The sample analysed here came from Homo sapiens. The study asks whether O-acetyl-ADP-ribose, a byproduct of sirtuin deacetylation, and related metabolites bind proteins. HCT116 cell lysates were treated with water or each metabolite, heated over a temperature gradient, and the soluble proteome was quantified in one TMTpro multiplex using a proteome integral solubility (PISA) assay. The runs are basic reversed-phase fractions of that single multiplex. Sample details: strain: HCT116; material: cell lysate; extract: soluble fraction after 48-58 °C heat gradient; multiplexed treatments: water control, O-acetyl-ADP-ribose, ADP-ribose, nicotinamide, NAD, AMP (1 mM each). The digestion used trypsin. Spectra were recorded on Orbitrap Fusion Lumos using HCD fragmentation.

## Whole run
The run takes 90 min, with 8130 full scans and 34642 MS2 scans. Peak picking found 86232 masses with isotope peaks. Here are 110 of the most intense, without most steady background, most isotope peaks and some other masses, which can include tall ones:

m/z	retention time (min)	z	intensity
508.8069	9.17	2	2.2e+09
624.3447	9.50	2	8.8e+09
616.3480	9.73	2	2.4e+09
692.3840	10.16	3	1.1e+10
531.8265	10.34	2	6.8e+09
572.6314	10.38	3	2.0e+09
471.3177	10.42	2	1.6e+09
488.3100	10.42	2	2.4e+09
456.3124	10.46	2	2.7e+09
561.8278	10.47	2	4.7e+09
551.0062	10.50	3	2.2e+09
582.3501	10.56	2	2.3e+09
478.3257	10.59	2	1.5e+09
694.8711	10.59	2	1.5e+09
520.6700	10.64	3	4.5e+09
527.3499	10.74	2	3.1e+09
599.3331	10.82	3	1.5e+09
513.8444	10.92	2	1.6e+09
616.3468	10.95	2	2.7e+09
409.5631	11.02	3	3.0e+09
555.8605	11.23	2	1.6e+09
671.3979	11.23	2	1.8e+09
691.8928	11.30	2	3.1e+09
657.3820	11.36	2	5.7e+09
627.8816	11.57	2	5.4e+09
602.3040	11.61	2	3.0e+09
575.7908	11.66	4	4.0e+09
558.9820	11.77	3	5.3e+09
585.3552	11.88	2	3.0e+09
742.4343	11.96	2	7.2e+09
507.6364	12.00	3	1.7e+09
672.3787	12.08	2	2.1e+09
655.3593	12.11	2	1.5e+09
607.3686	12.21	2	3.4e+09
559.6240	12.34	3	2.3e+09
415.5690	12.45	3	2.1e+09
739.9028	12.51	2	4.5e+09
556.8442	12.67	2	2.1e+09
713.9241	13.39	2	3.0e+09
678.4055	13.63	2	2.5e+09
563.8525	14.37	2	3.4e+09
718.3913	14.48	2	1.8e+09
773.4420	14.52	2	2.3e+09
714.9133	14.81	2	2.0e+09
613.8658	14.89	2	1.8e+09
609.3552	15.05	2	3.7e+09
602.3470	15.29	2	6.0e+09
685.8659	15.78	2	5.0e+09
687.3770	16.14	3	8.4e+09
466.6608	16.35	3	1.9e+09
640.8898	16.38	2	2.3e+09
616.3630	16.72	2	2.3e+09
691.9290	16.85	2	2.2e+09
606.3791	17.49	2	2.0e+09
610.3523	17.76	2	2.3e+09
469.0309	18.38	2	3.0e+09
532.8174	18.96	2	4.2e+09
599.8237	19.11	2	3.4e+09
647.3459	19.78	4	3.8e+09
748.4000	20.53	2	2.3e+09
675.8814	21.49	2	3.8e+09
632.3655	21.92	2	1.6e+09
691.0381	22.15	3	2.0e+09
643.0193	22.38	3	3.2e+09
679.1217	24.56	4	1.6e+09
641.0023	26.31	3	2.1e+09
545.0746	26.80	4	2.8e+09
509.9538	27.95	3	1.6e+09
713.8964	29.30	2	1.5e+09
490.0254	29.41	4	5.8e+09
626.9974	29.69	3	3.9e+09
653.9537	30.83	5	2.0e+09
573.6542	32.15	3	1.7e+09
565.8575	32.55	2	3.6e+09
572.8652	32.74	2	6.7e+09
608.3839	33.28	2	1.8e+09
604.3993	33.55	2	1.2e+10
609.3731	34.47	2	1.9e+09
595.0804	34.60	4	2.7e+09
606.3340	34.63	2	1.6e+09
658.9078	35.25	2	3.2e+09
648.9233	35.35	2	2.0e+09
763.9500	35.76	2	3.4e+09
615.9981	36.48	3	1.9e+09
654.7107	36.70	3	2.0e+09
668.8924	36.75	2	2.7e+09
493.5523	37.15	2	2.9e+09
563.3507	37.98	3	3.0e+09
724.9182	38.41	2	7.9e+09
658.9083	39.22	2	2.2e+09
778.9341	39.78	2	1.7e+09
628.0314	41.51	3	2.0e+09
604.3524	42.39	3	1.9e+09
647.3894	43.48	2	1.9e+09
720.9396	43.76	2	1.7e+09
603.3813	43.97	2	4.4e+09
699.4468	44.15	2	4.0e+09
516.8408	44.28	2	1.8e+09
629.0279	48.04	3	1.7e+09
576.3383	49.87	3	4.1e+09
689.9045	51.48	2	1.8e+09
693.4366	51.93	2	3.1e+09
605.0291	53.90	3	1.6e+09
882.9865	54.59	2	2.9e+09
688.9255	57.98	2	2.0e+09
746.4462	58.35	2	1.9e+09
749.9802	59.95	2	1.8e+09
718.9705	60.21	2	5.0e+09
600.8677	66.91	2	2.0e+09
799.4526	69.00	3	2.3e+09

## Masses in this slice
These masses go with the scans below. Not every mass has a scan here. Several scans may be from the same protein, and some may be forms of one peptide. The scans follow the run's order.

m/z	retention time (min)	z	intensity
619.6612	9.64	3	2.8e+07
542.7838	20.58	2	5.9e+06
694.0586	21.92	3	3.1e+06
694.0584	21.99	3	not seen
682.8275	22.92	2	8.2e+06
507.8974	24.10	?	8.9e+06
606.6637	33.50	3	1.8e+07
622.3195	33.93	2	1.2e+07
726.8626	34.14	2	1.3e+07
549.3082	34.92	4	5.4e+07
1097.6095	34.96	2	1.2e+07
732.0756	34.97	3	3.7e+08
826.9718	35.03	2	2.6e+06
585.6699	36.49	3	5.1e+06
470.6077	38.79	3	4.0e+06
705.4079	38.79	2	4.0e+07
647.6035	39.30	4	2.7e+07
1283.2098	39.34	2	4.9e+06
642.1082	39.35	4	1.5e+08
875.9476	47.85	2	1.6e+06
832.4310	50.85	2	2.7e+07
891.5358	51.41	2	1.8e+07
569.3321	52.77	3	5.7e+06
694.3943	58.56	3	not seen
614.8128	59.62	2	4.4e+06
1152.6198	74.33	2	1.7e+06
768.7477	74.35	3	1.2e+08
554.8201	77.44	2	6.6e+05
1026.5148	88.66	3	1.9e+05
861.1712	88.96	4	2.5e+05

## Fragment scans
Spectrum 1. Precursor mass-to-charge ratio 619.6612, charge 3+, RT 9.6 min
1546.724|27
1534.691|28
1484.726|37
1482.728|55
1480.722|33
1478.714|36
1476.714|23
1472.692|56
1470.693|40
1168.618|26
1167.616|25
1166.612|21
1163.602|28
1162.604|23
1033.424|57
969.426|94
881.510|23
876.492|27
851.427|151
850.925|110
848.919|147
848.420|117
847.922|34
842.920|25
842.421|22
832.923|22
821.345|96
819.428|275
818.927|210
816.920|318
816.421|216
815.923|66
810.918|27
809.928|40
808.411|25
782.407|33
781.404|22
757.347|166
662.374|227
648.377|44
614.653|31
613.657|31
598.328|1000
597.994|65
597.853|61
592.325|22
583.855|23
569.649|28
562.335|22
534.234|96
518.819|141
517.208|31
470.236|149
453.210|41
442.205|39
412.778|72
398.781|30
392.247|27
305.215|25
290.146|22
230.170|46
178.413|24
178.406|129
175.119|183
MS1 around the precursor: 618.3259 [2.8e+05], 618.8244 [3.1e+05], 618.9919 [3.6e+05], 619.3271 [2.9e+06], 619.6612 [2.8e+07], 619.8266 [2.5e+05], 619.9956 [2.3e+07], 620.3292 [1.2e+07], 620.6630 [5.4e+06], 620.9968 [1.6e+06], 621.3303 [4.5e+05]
Marked peaks:
- 175.119: y1
- 290.146: y2
- 534.234: y4
- 821.345: y7
- 1033.424: y9
- 392.247: b1
- 412.778: b2(2+)
- 518.819: b4(2+)
- 562.335: b5(2+)
- 597.853: b6(2+)
- 662.374: b7(2+)
- 470.236: y4-64
- 757.347: y7-64
- 969.426: y9-64
- 832.923: b10-18(2+)
- 598.328: prec-64(3+)
- 613.657: prec-18(3+)
- 305.215: whole tag
Interpretation: [TMTpro]-SK[TMTpro]PDSAEPM[Oxidation]DR (confidence 98%)

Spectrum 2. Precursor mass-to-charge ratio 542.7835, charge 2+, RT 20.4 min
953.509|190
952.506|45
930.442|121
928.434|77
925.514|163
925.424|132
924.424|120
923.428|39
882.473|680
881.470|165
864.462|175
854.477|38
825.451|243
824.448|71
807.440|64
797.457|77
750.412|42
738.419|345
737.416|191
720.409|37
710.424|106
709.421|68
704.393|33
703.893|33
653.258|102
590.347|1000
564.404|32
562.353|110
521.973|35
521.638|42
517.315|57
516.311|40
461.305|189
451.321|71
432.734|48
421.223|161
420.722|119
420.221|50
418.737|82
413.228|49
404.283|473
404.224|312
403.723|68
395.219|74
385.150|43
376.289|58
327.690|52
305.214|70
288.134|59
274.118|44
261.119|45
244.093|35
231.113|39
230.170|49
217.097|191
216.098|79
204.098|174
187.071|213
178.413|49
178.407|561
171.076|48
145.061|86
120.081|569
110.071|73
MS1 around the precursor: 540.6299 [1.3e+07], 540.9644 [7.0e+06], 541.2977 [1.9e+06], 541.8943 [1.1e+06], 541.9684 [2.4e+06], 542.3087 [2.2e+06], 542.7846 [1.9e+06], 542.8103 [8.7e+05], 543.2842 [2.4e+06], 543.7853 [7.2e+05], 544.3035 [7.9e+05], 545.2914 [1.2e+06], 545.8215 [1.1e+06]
Marked peaks:
- 204.098: y2
- 261.119: y3
- 404.283: b1
- 461.305: b2
- 590.347: b3
- 737.416: b4
- 824.448: b5
- 881.470: b6
- 952.506: b7
- 187.071: y2-17
- 244.093: y3-17
- 376.289: a1
- 562.353: a3
- 709.421: a4
- 216.098: int(SGA)
- 120.081: F immonium
- 305.214: whole tag
Interpretation: [TMTpro]-VGEFSGAN (confidence 99%)

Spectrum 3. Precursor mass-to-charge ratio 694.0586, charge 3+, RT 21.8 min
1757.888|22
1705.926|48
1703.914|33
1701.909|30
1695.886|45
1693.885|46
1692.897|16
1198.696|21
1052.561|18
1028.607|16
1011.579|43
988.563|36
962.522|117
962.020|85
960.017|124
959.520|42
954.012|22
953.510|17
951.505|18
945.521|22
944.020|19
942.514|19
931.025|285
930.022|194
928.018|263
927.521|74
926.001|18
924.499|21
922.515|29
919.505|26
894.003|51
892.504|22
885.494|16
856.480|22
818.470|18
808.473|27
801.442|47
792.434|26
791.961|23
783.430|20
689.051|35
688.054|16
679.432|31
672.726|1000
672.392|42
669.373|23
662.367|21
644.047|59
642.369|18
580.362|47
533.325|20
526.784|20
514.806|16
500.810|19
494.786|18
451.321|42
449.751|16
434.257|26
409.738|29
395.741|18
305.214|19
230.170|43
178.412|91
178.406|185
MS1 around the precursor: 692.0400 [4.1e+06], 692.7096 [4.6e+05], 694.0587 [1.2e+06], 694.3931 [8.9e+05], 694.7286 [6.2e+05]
Marked peaks:
- 451.321: y1
- 580.362: y2
- 679.432: y3
- 808.473: y4
- 1052.561: y6
- 526.784: y6(2+)
- 434.257: b1
- 533.325: b2
- 662.367: b3
- 818.470: b4
- 409.738: b4(2+)
- 1028.607: b6
- 514.806: b6(2+)
- 988.563: y6-64
- 494.786: y6-64(2+)
- 1198.696: y8-64
- 801.442: b4-17
- 449.751: b5-17(2+)
- 1011.579: b6-17
- 672.726: prec-64(3+)
- 688.054: prec-18(3+)
- 305.214: whole tag
Interpretation: [TMTpro]-EVERPLPM[Oxidation]EVEK[TMTpro] (confidence 90%)

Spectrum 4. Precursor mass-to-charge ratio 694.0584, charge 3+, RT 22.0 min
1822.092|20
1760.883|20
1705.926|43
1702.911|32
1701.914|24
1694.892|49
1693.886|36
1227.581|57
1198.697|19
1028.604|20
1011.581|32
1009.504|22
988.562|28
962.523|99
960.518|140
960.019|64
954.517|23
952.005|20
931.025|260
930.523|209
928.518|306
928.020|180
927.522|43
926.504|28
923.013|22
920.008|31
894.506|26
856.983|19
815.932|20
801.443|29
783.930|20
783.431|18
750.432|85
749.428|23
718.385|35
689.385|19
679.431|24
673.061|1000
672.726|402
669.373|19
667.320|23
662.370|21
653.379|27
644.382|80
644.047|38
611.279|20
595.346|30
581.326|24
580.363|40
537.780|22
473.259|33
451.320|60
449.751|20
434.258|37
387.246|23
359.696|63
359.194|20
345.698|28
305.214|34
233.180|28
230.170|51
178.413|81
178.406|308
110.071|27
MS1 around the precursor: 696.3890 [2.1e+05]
The same precursor as scan 3 and at about the same time. Shared peaks include scan 3's b1, b3, b6, y1, y2 and y3.
Marked peaks:
- 451.320: y1
- 580.363: y2
- 679.431: y3
- 434.258: b1
- 662.370: b3
- 1028.604: b6
- 988.562: y6-64
- 1198.697: y8-64
- 801.443: b4-17
- 449.751: b5-17(2+)
- 1011.581: b6-17
- 672.726: prec-64(3+)
- 305.214: whole tag
Interpretation: [TMTpro]-EVERPLPM[Oxidation]EVEK[TMTpro] (confidence 85%)

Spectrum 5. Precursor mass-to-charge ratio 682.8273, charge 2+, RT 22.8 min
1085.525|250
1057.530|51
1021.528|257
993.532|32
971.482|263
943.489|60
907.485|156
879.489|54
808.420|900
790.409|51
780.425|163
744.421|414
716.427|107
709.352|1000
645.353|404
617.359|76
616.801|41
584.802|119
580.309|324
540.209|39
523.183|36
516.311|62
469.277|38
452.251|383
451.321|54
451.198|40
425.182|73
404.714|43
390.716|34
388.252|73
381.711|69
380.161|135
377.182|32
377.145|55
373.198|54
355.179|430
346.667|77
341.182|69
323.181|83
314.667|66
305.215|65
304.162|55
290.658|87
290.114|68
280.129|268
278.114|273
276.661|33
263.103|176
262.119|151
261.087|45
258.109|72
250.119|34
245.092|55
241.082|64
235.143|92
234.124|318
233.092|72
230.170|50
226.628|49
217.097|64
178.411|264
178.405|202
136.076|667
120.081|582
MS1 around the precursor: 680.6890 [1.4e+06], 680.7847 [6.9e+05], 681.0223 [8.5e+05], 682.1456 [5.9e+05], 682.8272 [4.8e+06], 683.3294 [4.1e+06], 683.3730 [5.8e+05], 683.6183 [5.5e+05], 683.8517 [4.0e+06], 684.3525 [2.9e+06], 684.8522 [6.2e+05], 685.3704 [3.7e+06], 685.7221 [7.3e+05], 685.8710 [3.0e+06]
Marked peaks:
- 280.129: y2
- 452.251: b1
- 580.309: b2
- 709.352: b3
- 808.420: b4
- 971.482: b5
- 1085.525: b6
- 262.119: y2-18
- 263.103: y2-17
- 377.145: y3-17
- 540.209: y4-17
- 516.311: b2-64
- 645.353: b3-64
- 744.421: b4-64
- 790.409: b4-18
- 907.485: b5-64
- 1021.528: b6-64
- 780.425: a4
- 943.489: a5
- 1057.530: a6
- 250.119: int(YN-28)
- 258.109: int(QE)
- 278.114: int(YN)
- 377.182: int(VYN)
- 425.182: int(YNF)
- 120.081: F immonium
- 136.076: Y immonium
- 305.215: whole tag
Interpretation: [TMTpro]-M[Oxidation]QEVYNFN (confidence 99%)

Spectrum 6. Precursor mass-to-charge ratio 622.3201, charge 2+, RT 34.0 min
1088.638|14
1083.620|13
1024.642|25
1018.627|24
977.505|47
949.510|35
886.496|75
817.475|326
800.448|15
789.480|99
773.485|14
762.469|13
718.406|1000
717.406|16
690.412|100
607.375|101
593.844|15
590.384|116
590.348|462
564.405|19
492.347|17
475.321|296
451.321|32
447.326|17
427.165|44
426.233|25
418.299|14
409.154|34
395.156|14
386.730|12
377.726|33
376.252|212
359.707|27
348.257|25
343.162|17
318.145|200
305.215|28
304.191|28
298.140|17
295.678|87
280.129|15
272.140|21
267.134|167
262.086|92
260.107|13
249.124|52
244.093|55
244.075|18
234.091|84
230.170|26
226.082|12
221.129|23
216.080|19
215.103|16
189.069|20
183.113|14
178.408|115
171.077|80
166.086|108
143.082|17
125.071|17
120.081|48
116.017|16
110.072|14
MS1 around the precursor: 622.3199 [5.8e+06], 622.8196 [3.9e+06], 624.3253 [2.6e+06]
Marked peaks:
- 166.086: y1
- 267.134: y2
- 427.165: y3
- 376.252: b1
- 475.321: b2
- 590.348: b3
- 718.406: b4
- 817.475: b5
- 977.505: b6
- 249.124: y2-18
- 409.154: y3-18
- 800.448: b5-17
- 348.257: a1
- 447.326: a2
- 690.412: a4
- 789.480: a5
- 949.510: a6
- 215.103: int(VD)
- 234.091: int(C[Carbamidomethyl]T-28)
- 244.075: int(C[Carbamidomethyl]T-18)
- 244.093: int(DQ)
- 260.107: int(VC[Carbamidomethyl])
- 262.086: int(C[Carbamidomethyl]T)
- 343.162: int(VDQ)
- 120.081: F immonium
- 305.215: whole tag
Interpretation: [TMTpro]-AVDQVC[Carbamidomethyl]TF (confidence 99%)

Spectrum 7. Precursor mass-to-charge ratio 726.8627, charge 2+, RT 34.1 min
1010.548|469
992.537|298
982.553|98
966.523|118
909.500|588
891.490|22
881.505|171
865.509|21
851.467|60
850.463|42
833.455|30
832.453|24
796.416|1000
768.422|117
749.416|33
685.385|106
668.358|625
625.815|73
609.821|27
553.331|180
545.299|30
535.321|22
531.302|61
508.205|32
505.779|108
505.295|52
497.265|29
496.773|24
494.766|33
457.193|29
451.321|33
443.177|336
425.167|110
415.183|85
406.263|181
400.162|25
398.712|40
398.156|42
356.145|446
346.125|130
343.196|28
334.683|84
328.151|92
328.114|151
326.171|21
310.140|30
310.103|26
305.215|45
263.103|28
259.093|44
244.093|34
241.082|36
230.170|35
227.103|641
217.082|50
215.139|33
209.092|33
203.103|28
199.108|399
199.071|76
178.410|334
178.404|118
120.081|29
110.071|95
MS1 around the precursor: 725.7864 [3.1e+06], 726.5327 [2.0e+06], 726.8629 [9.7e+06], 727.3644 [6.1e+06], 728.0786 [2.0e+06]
Marked peaks: nothing assigned
Interpretation: no peptide assigned

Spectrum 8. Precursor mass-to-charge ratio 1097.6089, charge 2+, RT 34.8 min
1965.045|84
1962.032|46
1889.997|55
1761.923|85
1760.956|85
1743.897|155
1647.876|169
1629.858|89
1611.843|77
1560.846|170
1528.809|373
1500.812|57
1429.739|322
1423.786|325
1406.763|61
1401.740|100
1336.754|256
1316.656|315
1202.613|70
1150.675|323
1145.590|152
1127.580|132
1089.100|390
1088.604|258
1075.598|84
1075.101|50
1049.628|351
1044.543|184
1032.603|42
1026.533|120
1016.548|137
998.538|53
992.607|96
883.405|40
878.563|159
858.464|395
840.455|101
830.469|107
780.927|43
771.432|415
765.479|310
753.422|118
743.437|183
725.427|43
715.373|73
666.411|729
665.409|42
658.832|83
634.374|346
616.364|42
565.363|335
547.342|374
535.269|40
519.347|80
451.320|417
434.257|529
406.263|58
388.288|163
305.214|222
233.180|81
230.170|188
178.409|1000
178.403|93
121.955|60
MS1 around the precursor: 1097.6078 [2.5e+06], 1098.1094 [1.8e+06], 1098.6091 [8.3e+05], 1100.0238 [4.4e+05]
Marked peaks:
- 451.320: y1
- 565.363: y2
- 666.411: y3
- 765.479: y4
- 878.563: y5
- 992.607: y6
- 1049.628: y7
- 1150.675: y8
- 1336.754: y9
- 1423.786: y10
- 1560.846: y11
- 780.927: y11(2+)
- 1647.876: y12
- 1760.956: y13
- 434.257: b1
- 547.342: b2
- 634.374: b3
- 771.432: b4
- 858.464: b5
- 1044.543: b6
- 1145.590: b7
- 1202.613: b8
- 1316.656: b9
- 658.832: b9(2+)
- 1429.739: b10
- 715.373: b10(2+)
- 1528.809: b11
- 1629.858: b12
- 1743.897: b13
- 1032.603: y7-17
- 1406.763: y10-17
- 616.364: b3-18
- 753.422: b4-18
- 840.455: b5-18
- 1026.533: b6-18
- 1127.580: b7-18
- 1611.843: b12-18
- 406.263: a1
- 519.347: a2
- 743.437: a4
- 830.469: a5
- 1016.548: a6
- 1401.740: a10
- 1500.812: a11
- 1088.604: prec-18(2+)
- 1089.100: prec-17(2+)
- 305.214: whole tag
Interpretation: [TMTpro]-EISHSWTGNLVTNK[TMTpro] (confidence 99%)

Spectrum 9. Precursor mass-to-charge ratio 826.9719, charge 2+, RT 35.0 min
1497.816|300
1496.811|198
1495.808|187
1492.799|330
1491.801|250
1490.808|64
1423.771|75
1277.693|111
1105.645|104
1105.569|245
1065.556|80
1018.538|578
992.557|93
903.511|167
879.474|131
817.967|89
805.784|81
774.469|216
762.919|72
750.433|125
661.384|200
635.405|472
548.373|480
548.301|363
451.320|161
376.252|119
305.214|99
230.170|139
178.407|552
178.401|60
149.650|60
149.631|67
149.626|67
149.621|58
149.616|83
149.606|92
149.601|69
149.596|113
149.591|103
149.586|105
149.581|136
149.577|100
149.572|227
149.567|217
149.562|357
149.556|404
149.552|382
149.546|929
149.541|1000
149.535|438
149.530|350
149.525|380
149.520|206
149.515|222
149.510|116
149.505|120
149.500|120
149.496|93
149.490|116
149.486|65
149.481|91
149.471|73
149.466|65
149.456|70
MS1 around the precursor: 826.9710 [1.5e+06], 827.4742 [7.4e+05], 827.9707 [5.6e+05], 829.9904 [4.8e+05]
Marked peaks:
- 451.320: y1
- 548.373: y2
- 635.405: y3
- 750.433: y4
- 879.474: y5
- 992.557: y6
- 1105.645: y7
- 1277.693: y9
- 376.252: b1
- 548.301: b3
- 661.384: b4
- 774.469: b5
- 903.511: b6
- 1018.538: b7
- 1105.569: b8
- 817.967: prec-18(2+)
- 305.214: whole tag
Interpretation: [TMTpro]-AGDLLEDSPK[TMTpro] (confidence 99%)

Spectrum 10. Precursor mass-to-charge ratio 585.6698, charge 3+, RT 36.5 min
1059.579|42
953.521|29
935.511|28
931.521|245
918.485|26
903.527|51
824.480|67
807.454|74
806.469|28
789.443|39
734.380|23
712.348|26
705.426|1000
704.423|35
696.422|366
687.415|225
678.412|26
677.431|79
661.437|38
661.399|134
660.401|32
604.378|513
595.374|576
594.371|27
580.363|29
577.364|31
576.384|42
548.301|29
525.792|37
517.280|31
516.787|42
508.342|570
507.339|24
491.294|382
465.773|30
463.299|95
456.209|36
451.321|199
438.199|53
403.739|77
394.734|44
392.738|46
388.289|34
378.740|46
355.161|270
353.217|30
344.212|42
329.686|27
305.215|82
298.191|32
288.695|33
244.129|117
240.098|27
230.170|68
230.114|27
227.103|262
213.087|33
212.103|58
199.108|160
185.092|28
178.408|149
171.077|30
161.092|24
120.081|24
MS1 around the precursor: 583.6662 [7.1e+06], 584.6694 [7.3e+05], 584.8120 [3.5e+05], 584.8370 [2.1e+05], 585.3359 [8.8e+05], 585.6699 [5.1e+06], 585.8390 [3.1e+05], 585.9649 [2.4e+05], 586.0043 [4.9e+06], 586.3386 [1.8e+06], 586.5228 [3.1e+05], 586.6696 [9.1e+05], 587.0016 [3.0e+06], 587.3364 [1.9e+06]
Marked peaks:
- 451.321: y1
- 508.342: y2
- 595.374: y3
- 298.191: y3(2+)
- 696.422: y4
- 824.480: y5
- 953.521: y6
- 525.792: y7(2+)
- 491.294: b1
- 604.378: b2
- 705.426: b3
- 931.521: b5
- 1059.579: b6
- 577.364: y3-18
- 678.412: y4-18
- 806.469: y5-18
- 807.454: y5-17
- 403.739: y5-18(2+)
- 935.511: y6-18
- 516.787: y7-18(2+)
- 517.280: y7-17(2+)
- 687.415: b3-18
- 463.299: a1
- 576.384: a2
- 677.431: a3
- 903.527: a5
- 199.108: int(TP)
- 212.103: int(QT-18)
- 227.103: int(PE)
- 230.114: int(QT)
- 355.161: int(PEQ)
- 456.209: int(TPEQ)
- 305.215: whole tag
Interpretation: [TMTpro]-WLTPEQTSGK[TMTpro] (confidence 99%)

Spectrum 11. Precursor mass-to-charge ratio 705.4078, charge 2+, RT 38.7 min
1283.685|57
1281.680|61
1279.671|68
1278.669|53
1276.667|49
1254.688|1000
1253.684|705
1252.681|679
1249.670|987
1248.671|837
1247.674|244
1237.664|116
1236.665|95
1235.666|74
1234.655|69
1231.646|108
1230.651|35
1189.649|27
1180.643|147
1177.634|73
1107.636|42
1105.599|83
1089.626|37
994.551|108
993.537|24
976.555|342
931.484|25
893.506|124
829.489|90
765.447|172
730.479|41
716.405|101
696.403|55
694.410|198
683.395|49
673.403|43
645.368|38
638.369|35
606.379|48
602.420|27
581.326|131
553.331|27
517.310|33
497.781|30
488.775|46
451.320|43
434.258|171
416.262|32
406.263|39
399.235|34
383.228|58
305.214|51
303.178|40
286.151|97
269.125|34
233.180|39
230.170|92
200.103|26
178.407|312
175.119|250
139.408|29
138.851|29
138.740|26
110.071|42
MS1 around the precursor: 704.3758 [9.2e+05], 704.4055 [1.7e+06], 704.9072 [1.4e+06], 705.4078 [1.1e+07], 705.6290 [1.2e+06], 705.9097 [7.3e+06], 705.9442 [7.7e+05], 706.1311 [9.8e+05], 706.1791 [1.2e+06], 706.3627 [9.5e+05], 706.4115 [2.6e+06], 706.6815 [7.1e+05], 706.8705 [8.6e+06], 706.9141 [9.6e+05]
Marked peaks:
- 175.119: y1
- 303.178: y2
- 416.262: y3
- 517.310: y4
- 645.368: y5
- 716.405: y6
- 829.489: y7
- 976.555: y8
- 434.258: b1
- 581.326: b2
- 694.410: b3
- 765.447: b4
- 893.506: b5
- 994.551: b6
- 1107.636: b7
- 286.151: y2-17
- 399.235: y3-17
- 1089.626: b7-18
- 406.263: a1
- 553.331: a2
- 696.403: prec-18(2+)
- 305.214: whole tag
Interpretation: [TMTpro]-EFLAQTLQR (confidence 99%)

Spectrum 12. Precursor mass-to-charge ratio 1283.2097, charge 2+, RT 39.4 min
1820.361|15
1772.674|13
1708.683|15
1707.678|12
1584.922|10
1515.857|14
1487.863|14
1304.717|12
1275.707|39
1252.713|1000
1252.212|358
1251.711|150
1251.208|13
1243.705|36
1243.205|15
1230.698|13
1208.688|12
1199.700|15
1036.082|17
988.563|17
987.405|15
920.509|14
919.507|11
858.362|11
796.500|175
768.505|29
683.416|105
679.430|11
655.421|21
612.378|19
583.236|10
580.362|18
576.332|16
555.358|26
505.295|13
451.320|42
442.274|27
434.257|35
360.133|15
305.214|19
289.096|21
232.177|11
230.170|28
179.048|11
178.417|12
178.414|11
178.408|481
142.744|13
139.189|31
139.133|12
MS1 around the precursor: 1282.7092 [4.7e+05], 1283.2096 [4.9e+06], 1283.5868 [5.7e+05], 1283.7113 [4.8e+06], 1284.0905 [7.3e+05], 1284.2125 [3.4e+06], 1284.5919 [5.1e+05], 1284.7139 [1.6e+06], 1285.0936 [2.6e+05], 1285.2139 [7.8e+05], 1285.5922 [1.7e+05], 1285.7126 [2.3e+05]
Compared with scan 3, this peptide measures about 485.25 Da heavier. The peaks in common include scan 3's b1, y1, y2 and y3.
Marked peaks:
- 451.320: y1
- 580.362: y2
- 679.430: y3
- 434.257: b1
- 505.295: b2
- 576.332: b3
- 919.507: b6
- 988.563: y6-64
- 1251.208: prec-64(2+)
- 305.214: whole tag
Interpretation: [TMTpro]-EAATLEVERPLPM[Oxidation]EVEK[TMTpro] (confidence 90%)

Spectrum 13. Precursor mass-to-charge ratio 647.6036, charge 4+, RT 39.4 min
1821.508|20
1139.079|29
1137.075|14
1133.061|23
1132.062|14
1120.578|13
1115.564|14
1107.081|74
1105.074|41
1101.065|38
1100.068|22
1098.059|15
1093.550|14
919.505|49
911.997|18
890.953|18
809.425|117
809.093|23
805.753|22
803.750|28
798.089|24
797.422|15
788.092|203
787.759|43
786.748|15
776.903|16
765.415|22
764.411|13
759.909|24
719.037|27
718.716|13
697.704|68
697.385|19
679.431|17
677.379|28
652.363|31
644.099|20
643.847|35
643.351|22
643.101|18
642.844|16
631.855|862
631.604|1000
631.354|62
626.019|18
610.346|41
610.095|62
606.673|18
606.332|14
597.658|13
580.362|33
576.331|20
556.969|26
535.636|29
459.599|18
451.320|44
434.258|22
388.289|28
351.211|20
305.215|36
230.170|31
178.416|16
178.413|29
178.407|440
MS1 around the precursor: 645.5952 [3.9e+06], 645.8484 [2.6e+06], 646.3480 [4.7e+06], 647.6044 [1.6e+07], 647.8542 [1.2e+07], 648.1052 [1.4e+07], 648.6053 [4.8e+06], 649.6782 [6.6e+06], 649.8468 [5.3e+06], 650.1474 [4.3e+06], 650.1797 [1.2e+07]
Compared with scan 12, the neutral mass is about 21.98 Da heavier. Shared peaks include scan 12's b1, b3, b6, y1, y2 and y3.
Marked peaks:
- 451.320: y1
- 580.362: y2
- 679.431: y3
- 631.855: y8(2+)
- 556.969: y11(3+)
- 718.716: y16(3+)
- 434.258: b1
- 576.331: b3
- 677.379: b4
- 919.505: b6
- 776.903: y10-17(2+)
- 890.953: y12-17(2+)
- 759.909: b11-17(2+)
- 631.604: prec-64(4+)
- 643.101: prec-18(4+)
- 643.351: prec-17(4+)
- 305.215: whole tag
Interpretation: [TMTpro]-EAATLEVERPLPM[Oxidation]EVEK[TMTpro] and a sodium ion in place of a proton (+21.982 Da), position not fixed by the fragments (confidence 90%)

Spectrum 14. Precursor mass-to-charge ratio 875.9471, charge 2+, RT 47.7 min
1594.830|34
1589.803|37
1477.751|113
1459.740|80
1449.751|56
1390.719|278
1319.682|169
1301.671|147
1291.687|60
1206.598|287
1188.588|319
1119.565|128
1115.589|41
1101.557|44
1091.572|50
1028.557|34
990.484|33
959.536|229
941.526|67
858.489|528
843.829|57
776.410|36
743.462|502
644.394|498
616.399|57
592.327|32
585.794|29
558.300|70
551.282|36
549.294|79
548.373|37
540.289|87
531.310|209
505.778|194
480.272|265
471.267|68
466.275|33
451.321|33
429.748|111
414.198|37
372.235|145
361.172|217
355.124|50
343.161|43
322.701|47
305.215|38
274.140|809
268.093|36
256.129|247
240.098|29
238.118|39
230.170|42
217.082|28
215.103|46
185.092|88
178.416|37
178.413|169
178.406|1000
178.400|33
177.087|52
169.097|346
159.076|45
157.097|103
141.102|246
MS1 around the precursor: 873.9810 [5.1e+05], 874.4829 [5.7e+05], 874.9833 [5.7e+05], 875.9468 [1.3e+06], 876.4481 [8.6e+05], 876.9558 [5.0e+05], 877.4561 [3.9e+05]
Marked peaks:
- 177.087: y2
- 274.140: y3
- 361.172: y4
- 531.310: b2
- 644.394: b3
- 743.462: b4
- 858.489: b5
- 959.536: b6
- 1119.565: b7
- 1206.598: b8
- 1319.682: b9
- 1390.719: b10
- 1477.751: b11
- 159.076: y2-18
- 256.129: y3-18
- 343.161: y4-18
- 414.198: y5-18
- 941.526: b6-18
- 1101.557: b7-18
- 1188.588: b8-18
- 1301.671: b9-18
- 1459.740: b11-18
- 616.399: a3
- 1091.572: a7
- 1291.687: a9
- 1449.751: a11
- 141.102: int(PA-28)
- 157.097: int(SP-28)
- 169.097: int(PA)
- 185.092: int(SP)
- 215.103: int(VD)
- 217.082: int(DT)
- 305.215: whole tag
Interpretation: [TMTpro]-PEIVDTC[Carbamidomethyl]SLASPAS (confidence 99%)

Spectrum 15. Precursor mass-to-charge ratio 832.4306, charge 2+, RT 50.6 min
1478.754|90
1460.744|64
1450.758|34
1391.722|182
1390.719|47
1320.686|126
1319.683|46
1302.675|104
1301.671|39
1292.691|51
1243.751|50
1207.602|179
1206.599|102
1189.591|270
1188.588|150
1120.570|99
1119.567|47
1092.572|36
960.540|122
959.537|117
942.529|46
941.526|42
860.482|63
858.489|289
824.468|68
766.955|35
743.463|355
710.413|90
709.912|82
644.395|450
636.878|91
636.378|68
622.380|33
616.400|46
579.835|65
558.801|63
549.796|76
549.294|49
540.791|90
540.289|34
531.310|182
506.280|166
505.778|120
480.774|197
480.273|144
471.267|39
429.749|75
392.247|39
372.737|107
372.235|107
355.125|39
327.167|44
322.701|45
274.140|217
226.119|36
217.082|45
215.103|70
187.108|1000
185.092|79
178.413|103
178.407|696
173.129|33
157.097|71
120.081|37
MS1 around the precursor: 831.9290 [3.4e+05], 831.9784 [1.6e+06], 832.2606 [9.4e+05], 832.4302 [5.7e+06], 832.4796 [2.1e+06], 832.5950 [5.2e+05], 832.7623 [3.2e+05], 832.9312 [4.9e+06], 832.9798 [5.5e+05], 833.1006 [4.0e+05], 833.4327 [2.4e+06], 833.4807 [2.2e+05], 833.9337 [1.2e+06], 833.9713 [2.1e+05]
Compared with scan 14, the neutral mass is about 87.03 Da lighter. Shared peaks include scan 14's b3, b4, b5, b6, b7, b8, b9 and b10. Shifted by that mass: that scan's y3 to 187.108 (y2 here), y4 to 274.140 (y3 here).
Marked peaks:
- 187.108: y2
- 274.140: y3
- 531.310: b2
- 644.395: b3
- 743.463: b4
- 858.489: b5
- 959.537: b6
- 1119.567: b7
- 1206.599: b8
- 1319.683: b9
- 1390.719: b10
- 327.167: y4-18
- 941.526: b6-18
- 1188.588: b8-18
- 1301.671: b9-18
- 616.400: a3
- 157.097: int(SP-28)
- 185.092: int(SP)
- 215.103: int(VD)
- 217.082: int(DT)
- 942.529: b6-18+i
- 960.540: b6+i
Interpretation: [TMTpro]-PEIVDTC[Carbamidomethyl]SLASPA (confidence 99%)

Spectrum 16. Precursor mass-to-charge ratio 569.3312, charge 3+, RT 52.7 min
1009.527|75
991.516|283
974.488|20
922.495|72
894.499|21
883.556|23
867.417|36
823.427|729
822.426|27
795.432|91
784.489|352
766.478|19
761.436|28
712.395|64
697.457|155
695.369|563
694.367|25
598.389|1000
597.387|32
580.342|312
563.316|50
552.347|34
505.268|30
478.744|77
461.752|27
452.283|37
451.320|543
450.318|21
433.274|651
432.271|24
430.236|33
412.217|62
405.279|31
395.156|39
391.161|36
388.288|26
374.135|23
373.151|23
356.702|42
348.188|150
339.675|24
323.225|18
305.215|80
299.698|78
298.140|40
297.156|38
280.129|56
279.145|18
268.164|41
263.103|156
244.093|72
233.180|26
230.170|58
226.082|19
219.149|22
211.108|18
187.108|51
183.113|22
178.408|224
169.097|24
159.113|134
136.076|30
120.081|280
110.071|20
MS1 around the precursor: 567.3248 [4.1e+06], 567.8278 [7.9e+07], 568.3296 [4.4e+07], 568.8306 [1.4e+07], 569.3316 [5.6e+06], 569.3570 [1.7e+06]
Marked peaks:
- 451.320: y1
- 598.389: y2
- 299.698: y2(2+)
- 697.457: y3
- 784.489: y4
- 883.556: y5
- 433.274: b1
- 580.342: b2
- 695.369: b3
- 823.427: b4
- 922.495: b5
- 1009.527: b6
- 766.478: y4-18
- 563.316: b2-17
- 991.516: b6-18
- 405.279: a1
- 552.347: a2
- 795.432: a4
- 894.499: a5
- 159.113: int(VS-28)
- 169.097: int(VS-18)
- 187.108: int(VS)
- 244.093: int(DQ)
- 263.103: int(FD)
- 391.161: int(FDQ)
- 120.081: F immonium
- 305.215: whole tag
Interpretation: [TMTpro]-QFDQVSVFK[TMTpro] (confidence 99%)

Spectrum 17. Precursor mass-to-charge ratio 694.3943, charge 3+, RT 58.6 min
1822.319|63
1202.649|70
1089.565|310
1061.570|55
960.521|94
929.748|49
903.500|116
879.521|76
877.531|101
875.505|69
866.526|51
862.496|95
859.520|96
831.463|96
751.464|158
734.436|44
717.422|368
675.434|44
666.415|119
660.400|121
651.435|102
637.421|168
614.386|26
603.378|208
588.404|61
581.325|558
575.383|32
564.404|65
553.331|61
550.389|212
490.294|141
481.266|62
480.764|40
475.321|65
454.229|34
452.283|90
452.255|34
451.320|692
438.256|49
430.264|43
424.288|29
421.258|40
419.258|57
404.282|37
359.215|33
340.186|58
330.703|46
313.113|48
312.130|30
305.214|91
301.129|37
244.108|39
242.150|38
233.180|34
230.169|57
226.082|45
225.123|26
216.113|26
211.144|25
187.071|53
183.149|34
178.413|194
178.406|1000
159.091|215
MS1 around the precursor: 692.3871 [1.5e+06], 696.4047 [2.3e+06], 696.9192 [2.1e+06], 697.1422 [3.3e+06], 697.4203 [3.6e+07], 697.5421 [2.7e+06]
Marked peaks:
- 451.320: y1
- 550.389: y2
- 637.421: y3
- 751.464: y4
- 879.521: y5
- 419.258: b1
- 490.294: b2
- 603.378: b3
- 660.400: b4
- 717.422: b5
- 903.500: b6
- 960.521: b7
- 1089.565: b8
- 1202.649: b9
- 734.436: y4-17
- 862.496: y5-17
- 581.325: y8-17(2+)
- 575.383: a3
- 875.505: a6
- 1061.570: a8
- 187.071: int(GE)
- 216.113: int(GW-28)
- 242.150: int(LQ)
- 244.108: int(GW)
- 301.129: int(GGW)
- 159.091: W immonium
- 305.214: whole tag
Interpretation: [TMTpro]-NALGGWGELQNSVK[TMTpro] (confidence 99%)

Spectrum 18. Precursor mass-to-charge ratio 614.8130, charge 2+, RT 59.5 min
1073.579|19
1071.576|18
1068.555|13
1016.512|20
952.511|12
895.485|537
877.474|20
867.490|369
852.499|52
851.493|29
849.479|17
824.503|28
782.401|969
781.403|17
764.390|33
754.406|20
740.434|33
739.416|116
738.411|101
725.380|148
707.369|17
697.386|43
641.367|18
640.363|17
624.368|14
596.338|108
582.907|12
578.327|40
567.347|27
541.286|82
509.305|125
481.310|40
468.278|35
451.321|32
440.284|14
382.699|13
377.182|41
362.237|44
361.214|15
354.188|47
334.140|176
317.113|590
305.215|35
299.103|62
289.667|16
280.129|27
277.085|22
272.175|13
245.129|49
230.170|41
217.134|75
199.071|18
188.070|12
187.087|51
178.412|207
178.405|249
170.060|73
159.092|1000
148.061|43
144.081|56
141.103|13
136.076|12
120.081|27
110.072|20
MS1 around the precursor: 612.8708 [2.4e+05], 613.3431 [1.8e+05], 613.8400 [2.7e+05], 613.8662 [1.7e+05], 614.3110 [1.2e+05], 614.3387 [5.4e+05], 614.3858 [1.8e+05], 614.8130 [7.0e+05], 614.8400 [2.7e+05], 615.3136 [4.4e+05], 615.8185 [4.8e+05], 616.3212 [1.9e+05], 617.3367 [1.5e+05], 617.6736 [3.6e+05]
Marked peaks:
- 148.061: y1
- 334.140: y2
- 362.237: b1
- 509.305: b2
- 596.338: b3
- 725.380: b4
- 782.401: b5
- 895.485: b6
- 578.327: b3-18
- 707.369: b4-18
- 764.390: b5-18
- 877.474: b6-18
- 481.310: a2
- 697.386: a4
- 754.406: a5
- 867.490: a6
- 120.081: F immonium
- 159.092: W immonium
- 305.215: whole tag
Interpretation: [TMTpro]-GFSEGLWE (confidence 99%)

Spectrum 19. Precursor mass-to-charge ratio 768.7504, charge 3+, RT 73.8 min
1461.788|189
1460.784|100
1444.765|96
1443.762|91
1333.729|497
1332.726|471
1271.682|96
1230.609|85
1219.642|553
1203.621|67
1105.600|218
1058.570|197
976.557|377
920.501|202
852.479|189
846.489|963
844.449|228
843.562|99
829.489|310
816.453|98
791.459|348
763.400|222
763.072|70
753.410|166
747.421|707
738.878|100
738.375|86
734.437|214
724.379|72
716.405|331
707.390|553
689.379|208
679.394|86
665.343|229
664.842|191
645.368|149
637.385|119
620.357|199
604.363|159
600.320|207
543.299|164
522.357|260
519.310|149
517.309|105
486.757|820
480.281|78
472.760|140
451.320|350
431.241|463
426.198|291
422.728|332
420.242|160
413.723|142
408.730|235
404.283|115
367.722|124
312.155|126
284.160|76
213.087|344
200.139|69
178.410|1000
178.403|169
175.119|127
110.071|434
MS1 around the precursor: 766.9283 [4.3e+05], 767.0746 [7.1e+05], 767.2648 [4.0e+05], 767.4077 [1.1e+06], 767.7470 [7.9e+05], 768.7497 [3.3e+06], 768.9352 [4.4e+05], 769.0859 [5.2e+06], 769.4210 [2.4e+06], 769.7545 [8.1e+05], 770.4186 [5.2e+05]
Relative to scan 11, the neutral mass is about 894.43 Da heavier. Shared peaks include that scan's y1, y4, y5, y6, y7 and y8.
Marked peaks:
- 175.119: y1
- 517.309: y4
- 645.368: y5
- 716.405: y6
- 829.489: y7
- 976.557: y8
- 1105.600: y9
- 1219.642: y10
- 1332.726: y11
- 1460.784: y12
- 420.242: b1
- 620.357: b3
- 707.390: b4
- 844.449: b5
- 422.728: b5(2+)
- 486.757: b6(2+)
- 543.299: b7(2+)
- 600.320: b8(2+)
- 664.842: b9(2+)
- 738.375: b10(2+)
- 1443.762: y12-17
- 689.379: b4-18
- 413.723: b5-18(2+)
- 679.394: a4
- 816.453: a5
- 763.072: prec-17(3+)
- 110.071: H immonium
- 665.343: b9(2+)+i
- 738.878: b10(2+)+i
- 1333.729: y11+i
- 1444.765: y12-17+i
Interpretation: [TMTpro]-DLSSHQLNEFLAQTLQR (confidence 99%)

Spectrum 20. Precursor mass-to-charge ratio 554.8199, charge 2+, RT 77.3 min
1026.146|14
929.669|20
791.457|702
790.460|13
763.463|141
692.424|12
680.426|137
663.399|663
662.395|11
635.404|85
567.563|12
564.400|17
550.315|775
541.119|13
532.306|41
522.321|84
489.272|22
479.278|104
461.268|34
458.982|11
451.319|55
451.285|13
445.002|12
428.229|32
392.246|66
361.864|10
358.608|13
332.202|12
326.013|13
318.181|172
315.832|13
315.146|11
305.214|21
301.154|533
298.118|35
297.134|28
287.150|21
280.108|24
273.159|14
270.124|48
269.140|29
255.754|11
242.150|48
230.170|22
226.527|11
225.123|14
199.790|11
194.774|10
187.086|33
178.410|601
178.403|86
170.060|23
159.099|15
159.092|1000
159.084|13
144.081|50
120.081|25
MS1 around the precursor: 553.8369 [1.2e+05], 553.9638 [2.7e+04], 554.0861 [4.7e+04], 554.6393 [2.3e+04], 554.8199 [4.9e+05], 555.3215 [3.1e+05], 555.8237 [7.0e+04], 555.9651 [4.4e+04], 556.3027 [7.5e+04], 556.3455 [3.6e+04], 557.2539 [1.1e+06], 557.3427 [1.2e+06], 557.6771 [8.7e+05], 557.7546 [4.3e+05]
Marked peaks:
- 318.181: y2
- 392.246: b1
- 479.278: b2
- 550.315: b3
- 663.399: b4
- 791.457: b5
- 428.229: y3-18
- 461.268: b2-18
- 532.306: b3-18
- 451.285: a2
- 522.321: a3
- 635.404: a4
- 763.463: a5
- 242.150: int(LQ)
- 287.150: int(QW-28)
- 315.146: int(QW)
- 159.092: W immonium
- 305.214: whole tag
Interpretation: [TMTpro]-SSALQWL (confidence 95%)

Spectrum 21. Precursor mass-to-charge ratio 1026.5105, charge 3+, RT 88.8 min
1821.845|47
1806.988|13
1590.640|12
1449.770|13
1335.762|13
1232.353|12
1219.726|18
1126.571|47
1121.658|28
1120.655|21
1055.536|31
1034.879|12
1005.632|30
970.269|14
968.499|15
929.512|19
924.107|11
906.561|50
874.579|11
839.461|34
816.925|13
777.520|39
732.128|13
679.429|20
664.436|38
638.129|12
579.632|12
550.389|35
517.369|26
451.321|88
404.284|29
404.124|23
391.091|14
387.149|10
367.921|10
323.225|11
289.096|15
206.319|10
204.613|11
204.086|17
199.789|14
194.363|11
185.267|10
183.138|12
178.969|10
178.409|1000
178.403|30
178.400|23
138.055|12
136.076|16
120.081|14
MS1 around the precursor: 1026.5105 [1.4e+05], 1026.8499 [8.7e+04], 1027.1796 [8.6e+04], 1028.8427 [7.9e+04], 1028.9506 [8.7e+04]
Marked peaks:
- 451.321: y1
- 550.389: y2
- 679.429: y3
- 839.461: y4
- 968.499: y5
- 1055.536: y6
- 1126.571: y7
- 404.284: b1
- 517.369: b2
- 664.436: b3
- 777.520: b4
- 906.561: b5
- 1005.632: b6
- 1120.655: b7
- 1219.726: b8
- 1449.770: b10
- 391.091: int(DDC[Carbamidomethyl])
- 404.124: int(DC[Carbamidomethyl]Q)
- 120.081: F immonium
- 1121.658: b7+i
Interpretation: [TMTpro]-VIFLEVDVDDC[Carbamidomethyl]QDVASEC[Carbamidomethyl]EVK[TMTpro] (confidence 99%)

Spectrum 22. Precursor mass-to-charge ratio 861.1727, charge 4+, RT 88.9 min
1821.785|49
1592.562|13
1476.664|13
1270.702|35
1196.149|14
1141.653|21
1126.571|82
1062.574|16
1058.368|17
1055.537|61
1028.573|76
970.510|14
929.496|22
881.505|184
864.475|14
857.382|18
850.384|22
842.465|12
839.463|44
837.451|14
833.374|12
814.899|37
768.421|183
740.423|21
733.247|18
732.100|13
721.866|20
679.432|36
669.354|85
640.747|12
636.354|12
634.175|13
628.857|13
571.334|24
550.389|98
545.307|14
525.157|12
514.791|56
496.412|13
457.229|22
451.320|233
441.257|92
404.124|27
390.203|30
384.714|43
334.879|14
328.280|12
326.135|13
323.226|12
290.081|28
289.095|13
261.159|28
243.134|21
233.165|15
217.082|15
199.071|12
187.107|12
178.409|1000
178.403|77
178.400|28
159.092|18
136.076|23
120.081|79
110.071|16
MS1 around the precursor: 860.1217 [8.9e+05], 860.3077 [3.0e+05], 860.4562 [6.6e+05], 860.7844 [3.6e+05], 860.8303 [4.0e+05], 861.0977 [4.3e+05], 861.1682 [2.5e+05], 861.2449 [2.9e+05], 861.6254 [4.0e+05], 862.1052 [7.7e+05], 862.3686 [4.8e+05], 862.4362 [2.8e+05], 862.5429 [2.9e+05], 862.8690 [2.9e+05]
Relative to scan 21, this peptide measures about 364.15 Da heavier. The peaks in common include scan 21's y1, y2, y3, y4, y6 and y7. Moved by the same mass: scan 21's b1 to 768.421 (b4 here), b2 to 881.505 (b5 here), b3 to 1028.573 (b6 here), b4 to 1141.653 (b7 here), b5 to 1270.702 (b8 here).
Marked peaks:
- 451.320: y1
- 550.389: y2
- 679.432: y3
- 839.463: y4
- 1055.537: y6
- 1126.571: y7
- 669.354: b3
- 768.421: b4
- 881.505: b5
- 1028.573: b6
- 1141.653: b7
- 1270.702: b8
- 864.475: b5-17
- 740.423: a4
- 390.203: int(FLE)
- 404.124: int(DC[Carbamidomethyl]Q)
- 457.229: int(LEVD)
- 120.081: F immonium
- 136.076: Y immonium
Interpretation: [TMTpro]-YSNVIFLEVDVDDC[Carbamidomethyl]QDVASEC[Carbamidomethyl]EVK[TMTpro] (confidence 99%)

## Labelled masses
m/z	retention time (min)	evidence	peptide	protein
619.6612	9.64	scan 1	[TMTpro]-SK[TMTpro]PDSAEPM[Oxidation]DR	MET
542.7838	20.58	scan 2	[TMTpro]-VGEFSGAN	TXN
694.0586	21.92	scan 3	[TMTpro]-EVERPLPM[Oxidation]EVEK[TMTpro]	HDGF
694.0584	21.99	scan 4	[TMTpro]-EVERPLPM[Oxidation]EVEK[TMTpro]	HDGF
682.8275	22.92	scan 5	[TMTpro]-M[Oxidation]QEVYNFN	LTA4H
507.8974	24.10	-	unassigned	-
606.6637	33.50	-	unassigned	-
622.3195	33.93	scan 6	[TMTpro]-AVDQVC[Carbamidomethyl]TF	RNF113A
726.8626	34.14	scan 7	unassigned	-
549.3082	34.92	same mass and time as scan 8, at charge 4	[TMTpro]-EISHSWTGNLVTNK[TMTpro]	LTA4H
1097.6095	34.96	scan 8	[TMTpro]-EISHSWTGNLVTNK[TMTpro]	LTA4H
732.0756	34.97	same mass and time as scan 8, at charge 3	[TMTpro]-EISHSWTGNLVTNK[TMTpro]	LTA4H
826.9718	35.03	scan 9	[TMTpro]-AGDLLEDSPK[TMTpro]	HDGF
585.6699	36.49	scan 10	[TMTpro]-WLTPEQTSGK[TMTpro]	LTA4H
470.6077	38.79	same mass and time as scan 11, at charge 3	[TMTpro]-EFLAQTLQR	LTA4H
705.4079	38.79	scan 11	[TMTpro]-EFLAQTLQR	LTA4H
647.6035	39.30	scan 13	[TMTpro]-EAATLEVERPLPM[Oxidation]EVEK[TMTpro] + a sodium ion in place of a proton (+21.982 Da) (site open)	HDGF
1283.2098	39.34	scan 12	[TMTpro]-EAATLEVERPLPM[Oxidation]EVEK[TMTpro]	HDGF
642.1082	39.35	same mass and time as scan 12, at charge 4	[TMTpro]-EAATLEVERPLPM[Oxidation]EVEK[TMTpro]	HDGF
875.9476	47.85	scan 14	[TMTpro]-PEIVDTC[Carbamidomethyl]SLASPAS	LTA4H
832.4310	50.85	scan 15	[TMTpro]-PEIVDTC[Carbamidomethyl]SLASPA	LTA4H
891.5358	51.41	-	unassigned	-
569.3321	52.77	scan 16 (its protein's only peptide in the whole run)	[TMTpro]-QFDQVSVFK[TMTpro]	ZMYM4 (rests on one peptide)
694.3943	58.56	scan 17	[TMTpro]-NALGGWGELQNSVK[TMTpro]	LTA4H
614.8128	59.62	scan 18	[TMTpro]-GFSEGLWE	HDGF
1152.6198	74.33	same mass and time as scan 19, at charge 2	[TMTpro]-DLSSHQLNEFLAQTLQR	LTA4H
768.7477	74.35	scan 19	[TMTpro]-DLSSHQLNEFLAQTLQR	LTA4H
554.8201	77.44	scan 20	[TMTpro]-SSALQWL	LTA4H
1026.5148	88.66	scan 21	[TMTpro]-VIFLEVDVDDC[Carbamidomethyl]QDVASEC[Carbamidomethyl]EVK[TMTpro]	TXN
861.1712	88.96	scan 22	[TMTpro]-YSNVIFLEVDVDDC[Carbamidomethyl]QDVASEC[Carbamidomethyl]EVK[TMTpro]	TXN

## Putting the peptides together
- Scans 2, 21 and 22: 3 peptides of Thioredoxin (TXN, P10599). These scans cover residues 49-72 and 86-93 of its 105 residues.
- Scans 3, 4, 9, 12, 13 and 18: 4 peptides of Hepatoma-derived growth factor (HDGF, P51858). These scans cover residues 81-88, 158-167 and 181-197 of its 240 residues.
- Scans 5, 8, 10, 11, 14, 15, 17, 19 and 20: 9 peptides of Leukotriene A-4 hydrolase (LTA4H, P09960). These scans cover residues 2-15, 113-127, 297-310, 342-355, 494-510 and 521-528 of its 611 residues.